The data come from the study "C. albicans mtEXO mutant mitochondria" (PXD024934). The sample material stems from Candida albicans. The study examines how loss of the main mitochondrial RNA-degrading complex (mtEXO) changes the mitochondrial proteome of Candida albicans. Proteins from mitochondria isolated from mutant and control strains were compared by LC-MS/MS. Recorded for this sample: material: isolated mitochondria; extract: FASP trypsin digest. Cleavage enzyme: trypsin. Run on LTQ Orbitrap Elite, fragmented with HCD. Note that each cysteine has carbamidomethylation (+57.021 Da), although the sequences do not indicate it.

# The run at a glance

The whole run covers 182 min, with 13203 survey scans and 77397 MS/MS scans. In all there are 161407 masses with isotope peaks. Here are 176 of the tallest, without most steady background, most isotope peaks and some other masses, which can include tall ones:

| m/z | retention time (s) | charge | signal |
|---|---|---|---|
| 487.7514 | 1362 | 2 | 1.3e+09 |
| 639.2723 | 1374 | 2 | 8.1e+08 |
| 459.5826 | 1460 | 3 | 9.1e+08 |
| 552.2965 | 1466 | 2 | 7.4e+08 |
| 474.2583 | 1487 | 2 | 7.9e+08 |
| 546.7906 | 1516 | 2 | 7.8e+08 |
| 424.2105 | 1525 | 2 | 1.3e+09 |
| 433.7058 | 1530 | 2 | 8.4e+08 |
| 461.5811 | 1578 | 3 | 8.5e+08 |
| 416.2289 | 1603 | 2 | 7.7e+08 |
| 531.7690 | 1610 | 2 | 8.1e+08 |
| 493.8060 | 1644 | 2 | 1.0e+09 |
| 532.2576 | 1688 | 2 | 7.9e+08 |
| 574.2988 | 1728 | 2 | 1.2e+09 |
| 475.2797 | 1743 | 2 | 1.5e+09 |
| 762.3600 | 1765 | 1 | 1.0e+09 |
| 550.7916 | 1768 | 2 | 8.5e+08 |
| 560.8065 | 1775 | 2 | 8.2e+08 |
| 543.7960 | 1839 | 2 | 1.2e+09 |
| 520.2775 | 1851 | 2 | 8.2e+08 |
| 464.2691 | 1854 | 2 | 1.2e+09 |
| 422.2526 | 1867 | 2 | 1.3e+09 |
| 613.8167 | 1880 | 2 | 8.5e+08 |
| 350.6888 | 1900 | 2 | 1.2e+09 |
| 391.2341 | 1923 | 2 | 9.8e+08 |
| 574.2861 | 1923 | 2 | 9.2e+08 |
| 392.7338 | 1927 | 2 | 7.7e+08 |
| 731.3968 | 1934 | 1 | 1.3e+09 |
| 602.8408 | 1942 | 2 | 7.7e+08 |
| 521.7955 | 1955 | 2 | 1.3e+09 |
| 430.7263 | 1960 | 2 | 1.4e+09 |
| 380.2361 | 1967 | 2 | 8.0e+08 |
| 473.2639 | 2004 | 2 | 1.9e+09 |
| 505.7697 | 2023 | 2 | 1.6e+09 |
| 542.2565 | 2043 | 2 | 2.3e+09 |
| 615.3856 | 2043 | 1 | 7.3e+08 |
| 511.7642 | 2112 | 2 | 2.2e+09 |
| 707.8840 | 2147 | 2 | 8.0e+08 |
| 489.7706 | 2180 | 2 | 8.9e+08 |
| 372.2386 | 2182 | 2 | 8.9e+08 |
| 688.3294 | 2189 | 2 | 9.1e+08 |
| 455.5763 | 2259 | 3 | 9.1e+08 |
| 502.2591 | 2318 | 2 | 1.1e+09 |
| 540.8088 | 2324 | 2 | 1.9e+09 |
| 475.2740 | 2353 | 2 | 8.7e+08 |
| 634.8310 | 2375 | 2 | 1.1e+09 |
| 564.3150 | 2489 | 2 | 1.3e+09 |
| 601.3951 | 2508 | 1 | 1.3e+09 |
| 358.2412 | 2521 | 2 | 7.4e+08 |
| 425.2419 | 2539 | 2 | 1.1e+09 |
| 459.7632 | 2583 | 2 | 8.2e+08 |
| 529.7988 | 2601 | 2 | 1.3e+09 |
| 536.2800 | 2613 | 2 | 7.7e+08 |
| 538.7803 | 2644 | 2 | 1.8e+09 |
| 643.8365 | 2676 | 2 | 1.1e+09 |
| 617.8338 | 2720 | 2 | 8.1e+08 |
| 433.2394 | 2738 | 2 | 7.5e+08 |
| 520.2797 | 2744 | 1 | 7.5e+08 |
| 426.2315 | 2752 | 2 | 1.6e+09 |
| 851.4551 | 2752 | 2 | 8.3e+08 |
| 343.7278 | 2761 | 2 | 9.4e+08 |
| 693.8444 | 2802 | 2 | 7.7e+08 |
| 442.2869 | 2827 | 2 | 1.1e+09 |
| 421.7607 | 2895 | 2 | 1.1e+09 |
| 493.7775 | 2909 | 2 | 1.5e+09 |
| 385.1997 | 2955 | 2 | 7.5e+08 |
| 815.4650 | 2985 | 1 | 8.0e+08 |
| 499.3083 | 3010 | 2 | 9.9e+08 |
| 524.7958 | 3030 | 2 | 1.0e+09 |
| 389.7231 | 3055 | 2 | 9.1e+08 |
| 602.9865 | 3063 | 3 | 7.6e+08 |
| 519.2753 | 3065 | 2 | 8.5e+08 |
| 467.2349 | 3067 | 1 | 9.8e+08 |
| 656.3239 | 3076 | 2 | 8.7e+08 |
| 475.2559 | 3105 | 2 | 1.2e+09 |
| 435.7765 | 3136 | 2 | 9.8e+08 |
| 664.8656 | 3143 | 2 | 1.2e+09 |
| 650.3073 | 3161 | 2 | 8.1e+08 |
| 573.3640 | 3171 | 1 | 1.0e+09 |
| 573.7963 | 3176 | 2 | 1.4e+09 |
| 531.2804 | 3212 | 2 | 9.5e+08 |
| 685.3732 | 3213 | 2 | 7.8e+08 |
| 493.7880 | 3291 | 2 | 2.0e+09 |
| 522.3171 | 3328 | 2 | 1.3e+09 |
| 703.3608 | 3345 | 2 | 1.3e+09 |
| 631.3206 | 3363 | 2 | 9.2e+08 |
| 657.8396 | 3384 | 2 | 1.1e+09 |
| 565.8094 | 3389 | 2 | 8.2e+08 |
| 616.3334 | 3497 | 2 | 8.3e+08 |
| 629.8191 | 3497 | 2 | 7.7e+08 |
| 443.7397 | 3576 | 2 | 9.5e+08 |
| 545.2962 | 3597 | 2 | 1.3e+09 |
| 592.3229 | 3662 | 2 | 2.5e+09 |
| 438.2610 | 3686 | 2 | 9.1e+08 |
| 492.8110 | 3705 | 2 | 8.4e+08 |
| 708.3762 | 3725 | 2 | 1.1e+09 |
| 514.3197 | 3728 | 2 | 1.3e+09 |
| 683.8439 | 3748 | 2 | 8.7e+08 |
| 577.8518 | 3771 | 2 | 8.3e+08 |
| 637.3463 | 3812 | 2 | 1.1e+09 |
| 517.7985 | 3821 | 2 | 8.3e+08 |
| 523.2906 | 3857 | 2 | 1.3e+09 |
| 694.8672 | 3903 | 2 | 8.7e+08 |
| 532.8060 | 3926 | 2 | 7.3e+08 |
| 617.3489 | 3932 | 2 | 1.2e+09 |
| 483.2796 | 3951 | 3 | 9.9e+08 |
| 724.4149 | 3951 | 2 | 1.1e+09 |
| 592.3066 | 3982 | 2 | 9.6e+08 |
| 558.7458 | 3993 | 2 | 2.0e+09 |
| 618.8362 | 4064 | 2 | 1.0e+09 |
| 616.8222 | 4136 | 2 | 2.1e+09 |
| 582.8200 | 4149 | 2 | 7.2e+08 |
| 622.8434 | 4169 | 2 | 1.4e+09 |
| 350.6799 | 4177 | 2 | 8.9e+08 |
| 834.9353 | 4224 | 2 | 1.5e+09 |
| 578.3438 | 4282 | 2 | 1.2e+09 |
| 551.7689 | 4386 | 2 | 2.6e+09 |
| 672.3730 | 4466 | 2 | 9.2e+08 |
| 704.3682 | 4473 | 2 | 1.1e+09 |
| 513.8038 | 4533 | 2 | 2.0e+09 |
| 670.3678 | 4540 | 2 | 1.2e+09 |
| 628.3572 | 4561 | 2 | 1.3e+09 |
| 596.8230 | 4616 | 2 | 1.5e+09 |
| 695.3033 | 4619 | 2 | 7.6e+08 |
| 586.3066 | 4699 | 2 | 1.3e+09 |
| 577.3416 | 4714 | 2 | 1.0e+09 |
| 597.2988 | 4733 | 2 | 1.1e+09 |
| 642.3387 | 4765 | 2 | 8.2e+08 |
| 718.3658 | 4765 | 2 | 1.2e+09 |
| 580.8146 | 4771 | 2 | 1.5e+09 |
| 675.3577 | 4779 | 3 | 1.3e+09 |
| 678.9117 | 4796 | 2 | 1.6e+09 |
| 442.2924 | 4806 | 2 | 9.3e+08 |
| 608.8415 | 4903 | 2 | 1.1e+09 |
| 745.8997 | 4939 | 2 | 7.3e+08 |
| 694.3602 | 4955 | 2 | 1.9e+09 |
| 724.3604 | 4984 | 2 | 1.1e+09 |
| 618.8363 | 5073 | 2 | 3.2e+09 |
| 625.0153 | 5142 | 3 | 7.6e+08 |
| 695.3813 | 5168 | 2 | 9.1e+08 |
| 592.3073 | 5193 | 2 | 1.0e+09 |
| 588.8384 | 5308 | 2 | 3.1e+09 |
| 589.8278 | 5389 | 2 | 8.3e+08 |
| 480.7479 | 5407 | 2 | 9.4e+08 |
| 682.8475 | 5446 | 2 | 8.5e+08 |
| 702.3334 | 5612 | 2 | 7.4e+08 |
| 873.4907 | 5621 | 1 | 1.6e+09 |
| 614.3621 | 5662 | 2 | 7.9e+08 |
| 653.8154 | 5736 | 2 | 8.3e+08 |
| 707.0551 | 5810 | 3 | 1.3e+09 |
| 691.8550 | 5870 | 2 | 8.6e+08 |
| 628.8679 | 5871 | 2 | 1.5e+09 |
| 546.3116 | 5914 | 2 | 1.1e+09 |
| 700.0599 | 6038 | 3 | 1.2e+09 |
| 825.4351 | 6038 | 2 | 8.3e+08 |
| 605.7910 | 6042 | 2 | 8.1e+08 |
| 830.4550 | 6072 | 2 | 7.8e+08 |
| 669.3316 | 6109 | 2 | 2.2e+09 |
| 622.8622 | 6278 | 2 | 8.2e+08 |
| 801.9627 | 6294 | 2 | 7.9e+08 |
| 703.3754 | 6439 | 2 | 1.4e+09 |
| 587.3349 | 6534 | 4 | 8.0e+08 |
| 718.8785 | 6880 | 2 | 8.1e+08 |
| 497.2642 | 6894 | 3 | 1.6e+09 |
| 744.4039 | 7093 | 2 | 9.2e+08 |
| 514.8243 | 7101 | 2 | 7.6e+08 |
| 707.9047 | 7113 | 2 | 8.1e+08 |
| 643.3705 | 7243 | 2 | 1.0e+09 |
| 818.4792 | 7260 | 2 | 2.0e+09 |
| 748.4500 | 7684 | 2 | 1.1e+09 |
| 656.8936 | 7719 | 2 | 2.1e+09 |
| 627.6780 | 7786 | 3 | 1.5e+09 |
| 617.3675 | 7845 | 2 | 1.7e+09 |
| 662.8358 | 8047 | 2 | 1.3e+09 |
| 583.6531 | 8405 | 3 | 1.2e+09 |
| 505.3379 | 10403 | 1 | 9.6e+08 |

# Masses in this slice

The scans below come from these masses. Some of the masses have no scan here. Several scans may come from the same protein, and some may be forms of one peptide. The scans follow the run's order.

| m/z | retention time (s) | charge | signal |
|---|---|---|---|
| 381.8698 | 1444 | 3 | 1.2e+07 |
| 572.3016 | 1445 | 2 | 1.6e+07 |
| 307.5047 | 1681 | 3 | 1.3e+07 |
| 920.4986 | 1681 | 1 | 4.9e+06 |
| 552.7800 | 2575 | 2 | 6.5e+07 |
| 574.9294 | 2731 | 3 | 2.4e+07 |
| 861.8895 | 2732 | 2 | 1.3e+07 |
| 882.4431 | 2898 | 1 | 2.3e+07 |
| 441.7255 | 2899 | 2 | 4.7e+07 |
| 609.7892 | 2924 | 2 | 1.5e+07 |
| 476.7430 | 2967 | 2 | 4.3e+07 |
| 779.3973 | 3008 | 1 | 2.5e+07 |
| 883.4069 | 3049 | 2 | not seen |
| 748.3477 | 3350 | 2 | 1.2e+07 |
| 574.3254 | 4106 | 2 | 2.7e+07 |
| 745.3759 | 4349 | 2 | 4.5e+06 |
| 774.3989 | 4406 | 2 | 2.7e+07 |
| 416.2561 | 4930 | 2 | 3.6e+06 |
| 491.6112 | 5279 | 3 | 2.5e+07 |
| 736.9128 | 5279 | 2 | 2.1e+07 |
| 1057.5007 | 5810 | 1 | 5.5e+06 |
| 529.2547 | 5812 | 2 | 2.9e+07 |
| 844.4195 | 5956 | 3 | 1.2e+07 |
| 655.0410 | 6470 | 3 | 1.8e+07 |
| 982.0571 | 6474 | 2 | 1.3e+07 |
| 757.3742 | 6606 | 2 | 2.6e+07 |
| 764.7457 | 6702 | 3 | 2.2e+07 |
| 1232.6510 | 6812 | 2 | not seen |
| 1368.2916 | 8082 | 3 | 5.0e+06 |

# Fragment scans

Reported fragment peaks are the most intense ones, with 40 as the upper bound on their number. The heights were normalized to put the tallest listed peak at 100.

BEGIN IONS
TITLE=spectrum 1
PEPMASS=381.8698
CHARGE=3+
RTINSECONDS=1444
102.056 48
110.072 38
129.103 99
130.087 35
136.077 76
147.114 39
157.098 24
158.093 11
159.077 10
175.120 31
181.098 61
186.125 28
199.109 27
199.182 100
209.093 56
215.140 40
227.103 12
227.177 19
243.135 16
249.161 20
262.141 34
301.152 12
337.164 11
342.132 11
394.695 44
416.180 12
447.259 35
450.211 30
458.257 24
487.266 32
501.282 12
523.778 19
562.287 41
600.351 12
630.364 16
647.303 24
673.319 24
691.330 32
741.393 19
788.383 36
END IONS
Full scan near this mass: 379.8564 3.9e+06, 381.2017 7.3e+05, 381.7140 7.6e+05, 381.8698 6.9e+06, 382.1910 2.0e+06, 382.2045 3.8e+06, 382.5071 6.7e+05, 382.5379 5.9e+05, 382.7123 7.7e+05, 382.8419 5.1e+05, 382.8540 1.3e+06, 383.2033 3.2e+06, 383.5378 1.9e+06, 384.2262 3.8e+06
Suggested sequence: LIEPEDGKDK
Probability: 99%
Annotation: 102.056 -> imm. E, 129.103 -> y1-18, 130.087 -> y1-17, 147.114 -> y1, 199.182 -> a2, 227.177 -> b2, 262.141 -> y2, 301.152 -> int. DGK, 337.164 -> y6-18(2+), 342.132 -> int. PED, 394.695 -> y7(2+), 416.180 -> int. DGKD, 447.259 -> y4, 450.211 -> y8-18(2+), 562.287 -> y5, 673.319 -> y6-18, 691.330 -> y6, 788.383 -> y7

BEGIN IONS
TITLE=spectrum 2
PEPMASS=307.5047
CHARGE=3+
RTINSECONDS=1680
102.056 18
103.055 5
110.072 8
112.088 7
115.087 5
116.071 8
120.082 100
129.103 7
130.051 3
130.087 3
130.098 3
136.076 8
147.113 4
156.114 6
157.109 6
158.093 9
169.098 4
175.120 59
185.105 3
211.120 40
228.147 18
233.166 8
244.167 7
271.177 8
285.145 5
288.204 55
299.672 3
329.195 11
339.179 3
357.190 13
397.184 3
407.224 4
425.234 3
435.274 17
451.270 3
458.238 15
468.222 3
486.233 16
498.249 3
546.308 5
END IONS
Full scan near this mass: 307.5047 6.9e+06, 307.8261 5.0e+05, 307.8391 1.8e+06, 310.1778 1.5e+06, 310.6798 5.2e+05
Suggested sequence: AREEFIR
Probability: 99%
Annotation: 102.056 -> imm. E, 112.088 -> imm. R-17, 120.082 -> imm. F, 157.109 -> y1-18, 158.093 -> y1-17, 175.120 -> y1, 211.120 -> b2-17, 228.147 -> b2, 271.177 -> y2-17, 288.204 -> y2, 329.195 -> a3, 339.179 -> b3-18, 357.190 -> b3, 425.234 -> y6(2+), 435.274 -> y3, 458.238 -> a4, 468.222 -> b4-18, 486.233 -> b4, 546.308 -> y4-18

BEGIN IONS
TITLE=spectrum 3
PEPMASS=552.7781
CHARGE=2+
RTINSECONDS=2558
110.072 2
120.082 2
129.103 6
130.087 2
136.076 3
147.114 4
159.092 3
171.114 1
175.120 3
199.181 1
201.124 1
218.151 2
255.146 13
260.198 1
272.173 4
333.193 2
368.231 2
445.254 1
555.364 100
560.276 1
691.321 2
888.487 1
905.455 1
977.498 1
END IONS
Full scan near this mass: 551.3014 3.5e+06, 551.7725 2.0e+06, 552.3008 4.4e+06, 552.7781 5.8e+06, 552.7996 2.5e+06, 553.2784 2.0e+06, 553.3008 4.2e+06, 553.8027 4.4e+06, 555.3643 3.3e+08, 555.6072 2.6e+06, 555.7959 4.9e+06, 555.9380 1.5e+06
Suggested sequence: QATLMDAAQR
Probability: 90%
Annotation: 175.120 -> y1, 445.254 -> y4, 560.276 -> y5, 691.321 -> y6, 905.455 -> y8

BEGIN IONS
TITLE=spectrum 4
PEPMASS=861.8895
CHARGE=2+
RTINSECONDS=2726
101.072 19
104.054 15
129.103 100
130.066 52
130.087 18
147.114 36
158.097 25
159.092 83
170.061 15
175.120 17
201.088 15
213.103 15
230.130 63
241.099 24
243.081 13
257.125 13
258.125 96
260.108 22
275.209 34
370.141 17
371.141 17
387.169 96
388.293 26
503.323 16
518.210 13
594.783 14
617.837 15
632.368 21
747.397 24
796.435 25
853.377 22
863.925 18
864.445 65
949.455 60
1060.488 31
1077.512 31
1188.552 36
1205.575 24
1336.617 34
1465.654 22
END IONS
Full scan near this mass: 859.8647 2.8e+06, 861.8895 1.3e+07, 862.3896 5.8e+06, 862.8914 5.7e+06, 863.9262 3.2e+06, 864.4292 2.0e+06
Suggested sequence: WAEMQQSDDEDLKK
Probability: 99%
Annotation: 101.072 -> imm. Q, 104.054 -> imm. M, 129.103 -> y1-18, 130.087 -> y1-17, 147.114 -> y1, 159.092 -> imm. W, 201.088 -> int. AE, 230.130 -> a2, 257.125 -> int. QQ, 258.125 -> b2, 260.108 -> int. MQ, 275.209 -> y2, 387.169 -> b3, 388.293 -> y3, 503.323 -> y4, 518.210 -> b4, 594.783 -> y10-17(2+), 632.368 -> y5, 747.397 -> y6, 853.377 -> prec-17(2+), 949.455 -> y8, 1060.488 -> y9-17, 1077.512 -> y9, 1188.552 -> y10-17, 1205.575 -> y10, 1336.617 -> y11, 1465.654 -> y12

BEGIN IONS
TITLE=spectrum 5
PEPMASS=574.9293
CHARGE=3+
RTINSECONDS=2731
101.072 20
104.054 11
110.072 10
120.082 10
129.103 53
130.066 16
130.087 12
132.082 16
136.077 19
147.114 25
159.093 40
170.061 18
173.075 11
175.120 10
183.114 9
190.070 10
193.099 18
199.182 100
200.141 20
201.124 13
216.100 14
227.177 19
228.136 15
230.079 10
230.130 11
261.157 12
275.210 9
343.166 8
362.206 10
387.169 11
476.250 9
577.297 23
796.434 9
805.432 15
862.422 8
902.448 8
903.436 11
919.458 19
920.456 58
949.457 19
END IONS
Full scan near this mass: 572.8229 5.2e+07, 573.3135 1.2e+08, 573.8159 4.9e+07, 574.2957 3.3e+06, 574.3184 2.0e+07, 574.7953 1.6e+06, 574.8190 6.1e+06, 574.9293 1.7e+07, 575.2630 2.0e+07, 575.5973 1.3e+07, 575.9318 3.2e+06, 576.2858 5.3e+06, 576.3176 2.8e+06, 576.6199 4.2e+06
The same neutral mass as scan 4, in a different charge state and at about the same time. Shared peaks include that scan's b3, y1, y2 and y8.
Suggested sequence: WAEMQQSDDEDLKK
Probability: 90%
Annotation: 101.072 -> imm. Q, 104.054 -> imm. M, 129.103 -> y1-18, 130.087 -> y1-17, 147.114 -> y1, 159.093 -> imm. W, 230.130 -> a2, 275.210 -> y2, 387.169 -> b3, 862.422 -> y7, 949.457 -> y8

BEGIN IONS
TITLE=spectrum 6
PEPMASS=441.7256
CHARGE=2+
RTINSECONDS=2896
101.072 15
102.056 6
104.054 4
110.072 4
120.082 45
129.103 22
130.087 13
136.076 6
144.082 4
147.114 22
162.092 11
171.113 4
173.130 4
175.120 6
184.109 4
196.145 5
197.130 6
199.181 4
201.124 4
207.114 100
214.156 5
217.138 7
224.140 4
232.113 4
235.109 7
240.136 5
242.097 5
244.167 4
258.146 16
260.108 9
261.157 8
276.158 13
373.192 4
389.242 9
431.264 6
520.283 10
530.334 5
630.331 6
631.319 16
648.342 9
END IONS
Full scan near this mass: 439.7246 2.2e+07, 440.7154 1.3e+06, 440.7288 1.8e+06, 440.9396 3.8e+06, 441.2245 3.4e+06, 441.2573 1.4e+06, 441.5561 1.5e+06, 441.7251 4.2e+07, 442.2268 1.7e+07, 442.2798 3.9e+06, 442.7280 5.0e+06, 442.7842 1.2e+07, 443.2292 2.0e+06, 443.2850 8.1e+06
Suggested sequence: SFQMIEK
Probability: 99%
Annotation: 101.072 -> imm. Q, 102.056 -> imm. E, 104.054 -> imm. M, 120.082 -> imm. F, 129.103 -> y1-18, 130.087 -> y1-17, 147.114 -> y1, 207.114 -> a2, 232.113 -> int. QM-28, 235.109 -> b2, 258.146 -> y2-18, 260.108 -> int. QM, 276.158 -> y2, 373.192 -> int. QMI, 389.242 -> y3, 520.283 -> y4, 630.331 -> y5-18, 631.319 -> y5-17, 648.342 -> y5

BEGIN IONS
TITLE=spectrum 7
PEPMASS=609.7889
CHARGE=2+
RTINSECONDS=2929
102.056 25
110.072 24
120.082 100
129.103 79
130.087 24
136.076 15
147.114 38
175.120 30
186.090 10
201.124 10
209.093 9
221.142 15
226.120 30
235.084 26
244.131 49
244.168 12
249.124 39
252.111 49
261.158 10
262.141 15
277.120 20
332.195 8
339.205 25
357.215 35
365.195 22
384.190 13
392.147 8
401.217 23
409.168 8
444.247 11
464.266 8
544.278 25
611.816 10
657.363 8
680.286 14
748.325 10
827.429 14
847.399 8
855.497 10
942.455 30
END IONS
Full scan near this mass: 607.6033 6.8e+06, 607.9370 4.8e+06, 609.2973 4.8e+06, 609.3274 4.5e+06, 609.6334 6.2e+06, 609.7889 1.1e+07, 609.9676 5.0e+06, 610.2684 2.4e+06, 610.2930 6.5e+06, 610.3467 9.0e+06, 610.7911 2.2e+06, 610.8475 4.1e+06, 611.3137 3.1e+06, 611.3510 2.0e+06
Suggested sequence: FEDSEPIPER
Probability: 90%
Annotation: 102.056 -> imm. E, 120.082 -> imm. F, 175.120 -> y1, 249.124 -> a2, 277.120 -> b2, 384.190 -> y3-17, 392.147 -> b3, 401.217 -> y3, 827.429 -> y7, 942.455 -> y8

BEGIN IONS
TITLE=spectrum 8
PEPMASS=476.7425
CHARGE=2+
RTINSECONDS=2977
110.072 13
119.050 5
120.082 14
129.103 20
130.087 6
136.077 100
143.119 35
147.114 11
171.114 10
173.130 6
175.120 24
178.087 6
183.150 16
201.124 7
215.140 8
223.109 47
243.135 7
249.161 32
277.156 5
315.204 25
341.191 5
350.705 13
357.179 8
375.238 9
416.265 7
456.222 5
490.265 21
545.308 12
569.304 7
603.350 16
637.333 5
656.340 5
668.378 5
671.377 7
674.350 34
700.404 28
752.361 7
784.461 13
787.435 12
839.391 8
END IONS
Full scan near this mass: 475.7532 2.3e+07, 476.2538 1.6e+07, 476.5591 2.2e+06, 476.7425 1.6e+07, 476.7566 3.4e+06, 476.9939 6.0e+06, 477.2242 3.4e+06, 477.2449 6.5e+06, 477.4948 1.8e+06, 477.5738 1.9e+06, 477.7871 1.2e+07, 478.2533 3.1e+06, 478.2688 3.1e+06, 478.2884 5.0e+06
Suggested sequence: LSDFTVDR
Probability: 90%
Annotation: 120.082 -> imm. F, 173.130 -> a2, 175.120 -> y1, 201.124 -> b2, 490.265 -> y4, 637.333 -> y5, 752.361 -> y6, 839.391 -> y7

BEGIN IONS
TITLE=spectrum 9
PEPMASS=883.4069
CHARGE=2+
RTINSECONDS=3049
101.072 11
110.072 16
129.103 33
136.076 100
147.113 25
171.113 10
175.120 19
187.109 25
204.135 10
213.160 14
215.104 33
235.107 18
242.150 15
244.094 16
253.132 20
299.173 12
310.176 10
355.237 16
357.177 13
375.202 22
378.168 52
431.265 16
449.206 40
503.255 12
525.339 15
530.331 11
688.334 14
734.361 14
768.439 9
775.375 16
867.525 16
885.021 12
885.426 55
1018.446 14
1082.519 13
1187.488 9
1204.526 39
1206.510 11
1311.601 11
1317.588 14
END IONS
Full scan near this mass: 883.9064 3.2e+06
Suggested sequence: DVYALGENESGQQGNGK
Probability: 99%
Annotation: 101.072 -> imm. Q, 129.103 -> y1-18, 136.076 -> imm. Y, 147.113 -> y1, 171.113 -> int. LG, 187.109 -> a2, 204.135 -> y2, 215.104 -> b2, 235.107 -> int. YA, 242.150 -> int. ALG, 244.094 -> int. EN, 375.202 -> y4, 378.168 -> b3, 449.206 -> b4, 503.255 -> y5, 688.334 -> y7, 775.375 -> y8, 1018.446 -> y10, 1187.488 -> y12-17, 1204.526 -> y12, 1317.588 -> y13

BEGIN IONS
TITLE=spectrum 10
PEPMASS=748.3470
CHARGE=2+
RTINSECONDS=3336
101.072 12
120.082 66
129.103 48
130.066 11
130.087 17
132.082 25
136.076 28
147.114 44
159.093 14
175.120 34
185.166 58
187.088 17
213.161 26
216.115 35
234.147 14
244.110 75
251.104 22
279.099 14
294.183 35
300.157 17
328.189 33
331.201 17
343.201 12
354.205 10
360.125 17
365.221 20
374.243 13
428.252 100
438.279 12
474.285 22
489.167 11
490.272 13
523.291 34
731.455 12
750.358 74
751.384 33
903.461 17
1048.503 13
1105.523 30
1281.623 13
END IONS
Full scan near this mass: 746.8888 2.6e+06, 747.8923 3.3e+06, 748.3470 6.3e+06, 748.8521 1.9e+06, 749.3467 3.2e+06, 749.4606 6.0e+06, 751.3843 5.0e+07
Suggested sequence: GWFGGGSGSSSTPPSK
Probability: 90%
Annotation: 120.082 -> imm. F, 129.103 -> y1-18, 130.087 -> y1-17, 147.114 -> y1, 159.093 -> imm. W, 216.115 -> a2, 234.147 -> y2, 244.110 -> b2, 331.201 -> y3, 428.252 -> y4, 1048.503 -> y12, 1105.523 -> y13

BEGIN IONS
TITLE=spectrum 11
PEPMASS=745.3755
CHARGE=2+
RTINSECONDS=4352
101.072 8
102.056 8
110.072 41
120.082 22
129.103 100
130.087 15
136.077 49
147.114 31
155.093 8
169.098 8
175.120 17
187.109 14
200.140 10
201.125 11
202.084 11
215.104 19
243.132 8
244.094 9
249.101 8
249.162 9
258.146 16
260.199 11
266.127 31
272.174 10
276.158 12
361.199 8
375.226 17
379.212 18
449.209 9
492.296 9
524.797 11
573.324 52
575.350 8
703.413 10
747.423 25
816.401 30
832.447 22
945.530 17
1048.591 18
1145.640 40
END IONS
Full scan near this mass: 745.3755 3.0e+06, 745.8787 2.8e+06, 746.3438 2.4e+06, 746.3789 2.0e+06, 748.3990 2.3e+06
Suggested sequence: VDSNELEQSIVEK
Probability: 99%
Annotation: 101.072 -> imm. Q, 102.056 -> imm. E, 129.103 -> y1-18, 130.087 -> y1-17, 147.114 -> y1, 187.109 -> a2, 215.104 -> b2, 258.146 -> y2-18, 276.158 -> y2, 375.226 -> y3, 575.350 -> y5, 832.447 -> y7, 945.530 -> y8

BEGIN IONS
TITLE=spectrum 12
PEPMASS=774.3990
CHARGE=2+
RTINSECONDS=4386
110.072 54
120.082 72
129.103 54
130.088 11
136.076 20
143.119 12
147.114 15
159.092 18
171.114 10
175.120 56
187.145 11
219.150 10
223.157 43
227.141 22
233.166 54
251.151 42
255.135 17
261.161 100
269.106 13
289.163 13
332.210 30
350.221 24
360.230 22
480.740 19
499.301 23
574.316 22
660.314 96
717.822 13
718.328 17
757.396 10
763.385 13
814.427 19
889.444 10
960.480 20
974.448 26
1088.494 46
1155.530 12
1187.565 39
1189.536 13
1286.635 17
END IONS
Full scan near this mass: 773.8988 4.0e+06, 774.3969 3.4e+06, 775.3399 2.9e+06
Suggested sequence: IFVVNCSNNPINR selected as M+1
Probability: 99%
Annotation: 120.082 -> imm. F, 175.120 -> y1, 233.166 -> a2, 261.161 -> b2, 289.163 -> y2, 360.230 -> b3, 499.301 -> y4, 814.427 -> y7, 974.448 -> y8, 1088.494 -> y9, 1187.565 -> y10, 1286.635 -> y11

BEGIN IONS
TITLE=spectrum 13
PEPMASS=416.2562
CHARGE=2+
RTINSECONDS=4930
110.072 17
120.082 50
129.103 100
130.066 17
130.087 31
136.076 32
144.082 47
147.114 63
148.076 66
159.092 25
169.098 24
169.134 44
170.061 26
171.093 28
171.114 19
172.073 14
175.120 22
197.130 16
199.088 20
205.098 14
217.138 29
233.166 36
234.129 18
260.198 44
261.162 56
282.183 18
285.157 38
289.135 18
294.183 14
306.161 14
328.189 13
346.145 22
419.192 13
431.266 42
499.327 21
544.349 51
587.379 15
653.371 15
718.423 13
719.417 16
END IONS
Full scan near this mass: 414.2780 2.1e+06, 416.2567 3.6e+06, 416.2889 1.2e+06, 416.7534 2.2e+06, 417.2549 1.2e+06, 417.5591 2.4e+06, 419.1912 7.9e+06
Suggested sequence: IMVDILK
Probability: 98%
Annotation: 129.103 -> y1-18, 130.087 -> y1-17, 147.114 -> y1, 217.138 -> a2, 260.198 -> y2, 587.379 -> y5, 718.423 -> y6

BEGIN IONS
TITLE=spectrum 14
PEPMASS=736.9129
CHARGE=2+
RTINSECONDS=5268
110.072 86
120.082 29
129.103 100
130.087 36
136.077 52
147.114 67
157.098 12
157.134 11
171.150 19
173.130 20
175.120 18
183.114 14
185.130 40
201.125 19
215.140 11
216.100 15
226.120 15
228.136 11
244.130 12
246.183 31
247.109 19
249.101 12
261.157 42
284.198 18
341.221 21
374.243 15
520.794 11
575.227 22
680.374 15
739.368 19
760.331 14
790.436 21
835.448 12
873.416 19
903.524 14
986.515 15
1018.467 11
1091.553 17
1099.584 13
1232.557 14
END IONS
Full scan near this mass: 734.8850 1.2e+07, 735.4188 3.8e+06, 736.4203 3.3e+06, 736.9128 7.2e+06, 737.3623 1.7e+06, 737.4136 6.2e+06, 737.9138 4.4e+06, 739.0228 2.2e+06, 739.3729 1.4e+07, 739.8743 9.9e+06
Suggested sequence: ISSGDYHLLLLNK
Probability: 99%
Annotation: 110.072 -> imm. H, 129.103 -> y1-18, 130.087 -> y1-17, 136.077 -> imm. Y, 147.114 -> y1, 173.130 -> a2, 183.114 -> b2-18, 201.125 -> b2, 228.136 -> int. LN, 244.130 -> y2-17, 261.157 -> y2, 341.221 -> int. LLN, 374.243 -> y3, 680.374 -> y12(2+), 760.331 -> b7, 873.416 -> b8, 1099.584 -> b10

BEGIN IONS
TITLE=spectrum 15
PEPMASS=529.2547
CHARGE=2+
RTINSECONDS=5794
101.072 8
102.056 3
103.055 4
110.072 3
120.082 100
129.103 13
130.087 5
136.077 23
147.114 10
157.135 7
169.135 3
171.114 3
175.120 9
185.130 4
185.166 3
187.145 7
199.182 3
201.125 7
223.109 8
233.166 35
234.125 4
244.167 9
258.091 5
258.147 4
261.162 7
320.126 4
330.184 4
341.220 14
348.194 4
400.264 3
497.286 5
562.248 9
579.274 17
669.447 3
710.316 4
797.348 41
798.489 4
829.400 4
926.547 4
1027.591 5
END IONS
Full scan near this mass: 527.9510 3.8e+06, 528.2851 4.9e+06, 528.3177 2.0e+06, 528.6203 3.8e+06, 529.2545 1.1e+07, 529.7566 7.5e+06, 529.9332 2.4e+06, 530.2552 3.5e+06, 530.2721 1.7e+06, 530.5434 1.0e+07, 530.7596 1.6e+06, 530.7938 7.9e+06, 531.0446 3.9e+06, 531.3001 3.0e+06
Suggested sequence: FISMPCFR
Probability: 98%
Annotation: 120.082 -> imm. F, 175.120 -> y1, 201.125 -> int. IS, 233.166 -> a2, 258.091 -> int. PC, 261.162 -> b2, 330.184 -> b3-18, 348.194 -> b3, 562.248 -> y4-17, 579.274 -> y4, 710.316 -> y5, 797.348 -> y6

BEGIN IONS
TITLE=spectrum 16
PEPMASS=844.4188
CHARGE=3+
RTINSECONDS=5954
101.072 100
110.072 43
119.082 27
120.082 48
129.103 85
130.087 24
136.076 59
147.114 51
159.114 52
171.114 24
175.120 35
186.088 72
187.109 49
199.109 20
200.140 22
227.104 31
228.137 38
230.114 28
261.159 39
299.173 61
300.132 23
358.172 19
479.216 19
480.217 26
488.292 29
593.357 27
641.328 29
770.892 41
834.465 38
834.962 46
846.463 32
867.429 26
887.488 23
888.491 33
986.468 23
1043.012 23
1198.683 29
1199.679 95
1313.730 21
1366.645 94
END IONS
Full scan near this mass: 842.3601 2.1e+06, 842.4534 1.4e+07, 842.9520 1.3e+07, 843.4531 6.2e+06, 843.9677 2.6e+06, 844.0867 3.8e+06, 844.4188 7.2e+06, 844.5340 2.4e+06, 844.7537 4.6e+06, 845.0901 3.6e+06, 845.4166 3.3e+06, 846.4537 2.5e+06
Suggested sequence: TQQYLEDLPPKFEDSEPIPER
Probability: 60%
Annotation: 101.072 -> imm. Q, 120.082 -> imm. F, 136.076 -> imm. Y, 175.120 -> y1, 230.114 -> b2, 358.172 -> b3, 770.892 -> y13(2+)

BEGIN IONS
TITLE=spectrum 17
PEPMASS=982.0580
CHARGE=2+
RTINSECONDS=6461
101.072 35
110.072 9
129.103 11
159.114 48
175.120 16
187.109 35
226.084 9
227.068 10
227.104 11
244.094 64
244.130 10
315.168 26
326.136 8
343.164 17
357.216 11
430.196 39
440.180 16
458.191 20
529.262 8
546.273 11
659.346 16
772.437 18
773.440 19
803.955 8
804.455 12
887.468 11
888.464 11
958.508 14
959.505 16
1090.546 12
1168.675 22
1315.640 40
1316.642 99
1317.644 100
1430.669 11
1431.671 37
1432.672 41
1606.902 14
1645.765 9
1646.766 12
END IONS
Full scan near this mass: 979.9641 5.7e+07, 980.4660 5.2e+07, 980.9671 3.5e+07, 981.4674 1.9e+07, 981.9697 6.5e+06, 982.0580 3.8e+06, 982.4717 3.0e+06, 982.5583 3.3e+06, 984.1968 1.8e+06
Suggested sequence: DKIPVNQPIDLTLLNNR
Probability: 90%
Annotation: 101.072 -> imm. Q, 175.120 -> y1, 227.104 -> b2-17, 244.130 -> b2, 357.216 -> b3, 803.955 -> y14(2+), 804.455 -> y14(2+) iso1, 1168.675 -> y10, 1606.902 -> y14

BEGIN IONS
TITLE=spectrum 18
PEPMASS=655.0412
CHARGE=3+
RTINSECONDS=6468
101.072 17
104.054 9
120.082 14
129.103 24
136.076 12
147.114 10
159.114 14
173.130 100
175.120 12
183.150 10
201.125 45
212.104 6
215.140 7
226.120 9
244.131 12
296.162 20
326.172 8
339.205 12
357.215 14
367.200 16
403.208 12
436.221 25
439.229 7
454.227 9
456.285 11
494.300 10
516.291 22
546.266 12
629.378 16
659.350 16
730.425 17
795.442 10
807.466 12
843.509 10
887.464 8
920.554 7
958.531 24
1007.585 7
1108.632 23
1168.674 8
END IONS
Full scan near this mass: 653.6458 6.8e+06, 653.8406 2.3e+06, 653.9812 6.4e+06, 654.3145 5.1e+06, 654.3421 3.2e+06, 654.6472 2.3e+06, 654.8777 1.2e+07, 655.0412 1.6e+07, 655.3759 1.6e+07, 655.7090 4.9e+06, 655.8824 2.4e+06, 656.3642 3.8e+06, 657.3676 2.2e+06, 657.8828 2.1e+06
Same neutral mass as scan 17, at another charge and at about the same time. The peaks in common include scan 17's b2, b3, y1 and y10.
Suggested sequence: DKIPVNQPIDLTLLNNR
Probability: 99%
Annotation: 101.072 -> imm. Q, 175.120 -> y1, 226.120 -> b2-18, 244.131 -> b2, 326.172 -> int. PID, 339.205 -> b3-18, 357.215 -> b3, 403.208 -> y3, 439.229 -> int. PVNQ, 516.291 -> y4, 629.378 -> y5, 730.425 -> y6, 795.442 -> b7, 843.509 -> y7, 958.531 -> y8, 1168.674 -> y10

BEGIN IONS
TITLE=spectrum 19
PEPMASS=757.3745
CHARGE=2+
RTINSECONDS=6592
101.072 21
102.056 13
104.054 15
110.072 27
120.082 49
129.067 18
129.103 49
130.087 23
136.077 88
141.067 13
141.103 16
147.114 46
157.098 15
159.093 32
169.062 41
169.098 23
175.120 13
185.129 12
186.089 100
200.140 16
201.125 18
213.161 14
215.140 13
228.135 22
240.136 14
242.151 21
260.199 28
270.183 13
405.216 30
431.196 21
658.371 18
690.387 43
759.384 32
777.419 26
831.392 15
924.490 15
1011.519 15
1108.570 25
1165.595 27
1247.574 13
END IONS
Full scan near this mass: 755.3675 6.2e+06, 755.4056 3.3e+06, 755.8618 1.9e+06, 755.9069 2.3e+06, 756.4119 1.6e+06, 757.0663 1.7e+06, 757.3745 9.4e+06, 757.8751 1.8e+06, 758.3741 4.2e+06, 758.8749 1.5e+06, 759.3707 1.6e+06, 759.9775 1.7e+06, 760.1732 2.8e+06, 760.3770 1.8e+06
Suggested sequence: GQYGPSFSPFADIK
Probability: 99%
Annotation: 101.072 -> imm. Q, 120.082 -> imm. F, 129.103 -> y1-18, 130.087 -> y1-17, 136.077 -> imm. Y, 147.114 -> y1, 169.062 -> b2-17, 186.089 -> b2, 260.199 -> y2, 431.196 -> int. PFAD, 690.387 -> y6, 777.419 -> y7, 924.490 -> y8, 1011.519 -> y9, 1108.570 -> y10, 1165.595 -> y11

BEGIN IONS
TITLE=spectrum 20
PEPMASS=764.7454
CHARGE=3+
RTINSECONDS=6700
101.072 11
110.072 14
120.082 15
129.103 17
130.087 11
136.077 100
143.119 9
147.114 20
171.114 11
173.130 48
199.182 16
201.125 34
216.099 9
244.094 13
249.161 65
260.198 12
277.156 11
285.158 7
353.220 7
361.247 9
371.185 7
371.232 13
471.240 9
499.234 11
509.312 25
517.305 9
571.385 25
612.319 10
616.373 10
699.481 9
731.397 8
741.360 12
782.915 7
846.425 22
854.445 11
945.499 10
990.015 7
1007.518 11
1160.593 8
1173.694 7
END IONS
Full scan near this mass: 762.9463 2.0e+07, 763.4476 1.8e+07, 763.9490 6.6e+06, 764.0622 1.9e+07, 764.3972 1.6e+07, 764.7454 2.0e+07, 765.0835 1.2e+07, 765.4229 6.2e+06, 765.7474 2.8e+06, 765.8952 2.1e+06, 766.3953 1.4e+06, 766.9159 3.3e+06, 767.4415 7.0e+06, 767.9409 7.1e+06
Suggested sequence: SLIGLNEFDESSNSVKPITIK selected as M+1
Probability: 60%
Could also be: SLIGLN[Deamidated]EFDESSNSVKPITIK 30%
Either deamidation, or the instrument picked a heavier isotope.
Annotation, assuming the first: 120.082 -> imm. F, 129.103 -> y1-18, 130.087 -> y1-17, 147.114 -> y1, 173.130 -> a2, 201.125 -> b2, 260.198 -> y2, 285.158 -> int. GLN, 353.220 -> b4-18, 361.247 -> y3, 371.232 -> b4, 571.385 -> y5, 699.481 -> y6, 782.915 -> y14(2+), 1007.518 -> b19-18(2+), 1173.694 -> y11

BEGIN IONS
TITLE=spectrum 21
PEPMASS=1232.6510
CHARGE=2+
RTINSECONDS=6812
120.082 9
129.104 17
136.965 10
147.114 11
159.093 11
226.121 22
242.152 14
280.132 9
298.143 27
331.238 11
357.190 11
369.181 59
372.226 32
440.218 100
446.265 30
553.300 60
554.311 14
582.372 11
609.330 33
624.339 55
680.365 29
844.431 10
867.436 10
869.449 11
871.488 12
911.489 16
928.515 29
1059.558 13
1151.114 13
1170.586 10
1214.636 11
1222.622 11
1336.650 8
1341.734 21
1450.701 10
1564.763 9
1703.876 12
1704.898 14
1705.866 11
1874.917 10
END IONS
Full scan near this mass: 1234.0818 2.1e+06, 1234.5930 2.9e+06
Suggested sequence: unassigned

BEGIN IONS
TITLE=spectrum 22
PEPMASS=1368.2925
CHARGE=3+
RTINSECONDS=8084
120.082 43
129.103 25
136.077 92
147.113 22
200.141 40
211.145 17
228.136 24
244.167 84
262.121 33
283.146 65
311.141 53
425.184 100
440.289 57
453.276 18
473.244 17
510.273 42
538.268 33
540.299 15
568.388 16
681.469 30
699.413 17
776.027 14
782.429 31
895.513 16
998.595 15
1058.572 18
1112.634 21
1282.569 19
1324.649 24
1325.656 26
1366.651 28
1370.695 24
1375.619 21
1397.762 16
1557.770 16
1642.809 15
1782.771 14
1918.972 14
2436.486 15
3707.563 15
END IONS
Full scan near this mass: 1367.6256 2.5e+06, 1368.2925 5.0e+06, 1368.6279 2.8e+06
Suggested sequence: YFNIVSDDNGNIWTWGDN[Deamidated]SCGQCGDINTTDLKPVPK selected as M+1
Probability: 65%
Could also be: YFNIVSDDNGNIWTWGDNSCGQ[Deamidated]CGDINTTDLKPVPK selected as M+1 15%
Annotation, assuming the first: 120.082 -> imm. F, 129.103 -> y1-18, 136.077 -> imm. Y, 147.113 -> y1, 200.141 -> int. NI-28, 228.136 -> int. NI, 244.167 -> y2, 262.121 -> int. FN, 283.146 -> a2, 311.141 -> b2, 425.184 -> b3, 440.289 -> y4, 510.273 -> a4, 538.268 -> b4, 568.388 -> y5, 681.469 -> y6, 998.595 -> y9, 1112.634 -> y10, 1282.569 -> y23(2+), 1375.619 -> y24(2+), 1397.762 -> y13, 1782.771 -> y32(2+)

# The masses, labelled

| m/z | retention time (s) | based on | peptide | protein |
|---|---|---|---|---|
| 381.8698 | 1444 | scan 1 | LIEPEDGKDK | Uncharacterized protein (Q5AIB5) |
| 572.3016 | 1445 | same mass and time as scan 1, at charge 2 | LIEPEDGKDK | Uncharacterized protein (Q5AIB5) |
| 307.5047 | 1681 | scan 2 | AREEFIR | Uncharacterized protein (Q5AIB5) |
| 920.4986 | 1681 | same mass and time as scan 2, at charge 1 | AREEFIR | Uncharacterized protein (Q5AIB5) |
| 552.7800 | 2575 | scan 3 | QATLMDAAQR | Cytochrome c oxidase assembly protein COX20, mitochondrial (Q5AH72) |
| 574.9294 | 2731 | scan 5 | WAEMQQSDDEDLKK | Cytochrome c oxidase assembly protein COX20, mitochondrial (Q5AH72) |
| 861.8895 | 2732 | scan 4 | WAEMQQSDDEDLKK | Cytochrome c oxidase assembly protein COX20, mitochondrial (Q5AH72) |
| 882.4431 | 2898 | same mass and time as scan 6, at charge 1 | SFQMIEK | Cytochrome c oxidase assembly protein COX20, mitochondrial (Q5AH72) |
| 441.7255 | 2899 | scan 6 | SFQMIEK | Cytochrome c oxidase assembly protein COX20, mitochondrial (Q5AH72) |
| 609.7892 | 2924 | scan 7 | FEDSEPIPER | Cytochrome c oxidase assembly protein COX20, mitochondrial (Q5AH72) |
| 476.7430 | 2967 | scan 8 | LSDFTVDR | Cytochrome c oxidase assembly protein COX20, mitochondrial (Q5AH72) |
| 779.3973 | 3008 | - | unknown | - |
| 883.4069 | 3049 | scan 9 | DVYALGENESGQQGNGK | Uncharacterized protein (Q5AIB5) |
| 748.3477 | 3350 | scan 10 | GWFGGGSGSSSTPPSK | Cytochrome c oxidase assembly protein COX20, mitochondrial (Q5AH72) |
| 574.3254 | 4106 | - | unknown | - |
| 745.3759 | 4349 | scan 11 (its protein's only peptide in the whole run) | VDSNELEQSIVEK | Ribosylnicotinamide kinase (A0A1D8PSP6) (rests on one peptide) |
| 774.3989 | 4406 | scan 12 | IFVVNCSNNPINR selected as M+1 | Uncharacterized protein (Q5AIB5) |
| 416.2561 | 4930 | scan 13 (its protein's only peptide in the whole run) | IMVDILK | Rho-GAP domain-containing protein (A0A1D8PPS8) (rests on one peptide) |
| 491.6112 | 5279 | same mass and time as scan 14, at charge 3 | ISSGDYHLLLLNK | Uncharacterized protein (Q5AIB5) |
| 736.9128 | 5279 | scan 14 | ISSGDYHLLLLNK | Uncharacterized protein (Q5AIB5) |
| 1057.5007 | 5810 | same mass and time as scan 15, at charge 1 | FISMPCFR | Cytochrome c oxidase assembly protein COX20, mitochondrial (Q5AH72) |
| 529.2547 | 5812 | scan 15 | FISMPCFR | Cytochrome c oxidase assembly protein COX20, mitochondrial (Q5AH72) |
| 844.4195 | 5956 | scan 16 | TQQYLEDLPPKFEDSEPIPER (uncertain) | Cytochrome c oxidase assembly protein COX20, mitochondrial (Q5AH72), if the peptide is right |
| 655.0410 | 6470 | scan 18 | DKIPVNQPIDLTLLNNR | Uncharacterized protein (Q5AIB5) |
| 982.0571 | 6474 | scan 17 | DKIPVNQPIDLTLLNNR | Uncharacterized protein (Q5AIB5) |
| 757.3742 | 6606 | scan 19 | GQYGPSFSPFADIK | Uncharacterized protein (Q5AIB5) |
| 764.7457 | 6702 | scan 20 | SLIGLNEFDESSNSVKPITIK selected as M+1 (uncertain) | Uncharacterized protein (Q5AIB5) |
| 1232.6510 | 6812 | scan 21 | unknown | - |
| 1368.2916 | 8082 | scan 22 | YFNIVSDDNGNIWTWGDN[Deamidated]SCGQCGDINTTDLKPVPK selected as M+1 (uncertain) | Uncharacterized protein (Q5AIB5), if the peptide is right |

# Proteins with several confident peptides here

- Scans 1, 2, 9, 12, 14, 17, 18, 19 and 20: 8 peptides of Uncharacterized protein (CAALFM_C102490CA, Q5AIB5). These scans cover residues 353-365, 369-412, 489-495, 546-566, 587-603 and 616-625 of its 673 residues. Scan 22 may belong here too.
- Scans 3, 4, 5, 6, 7, 8, 10 and 15: 7 peptides of Cytochrome c oxidase assembly protein COX20, mitochondrial (CAALFM_C702480WA, Q5AH72). These scans cover residues 2-17, 41-60, 63-78, 131-137 and 150-163 of its 171 residues. Scan 16 may belong here too.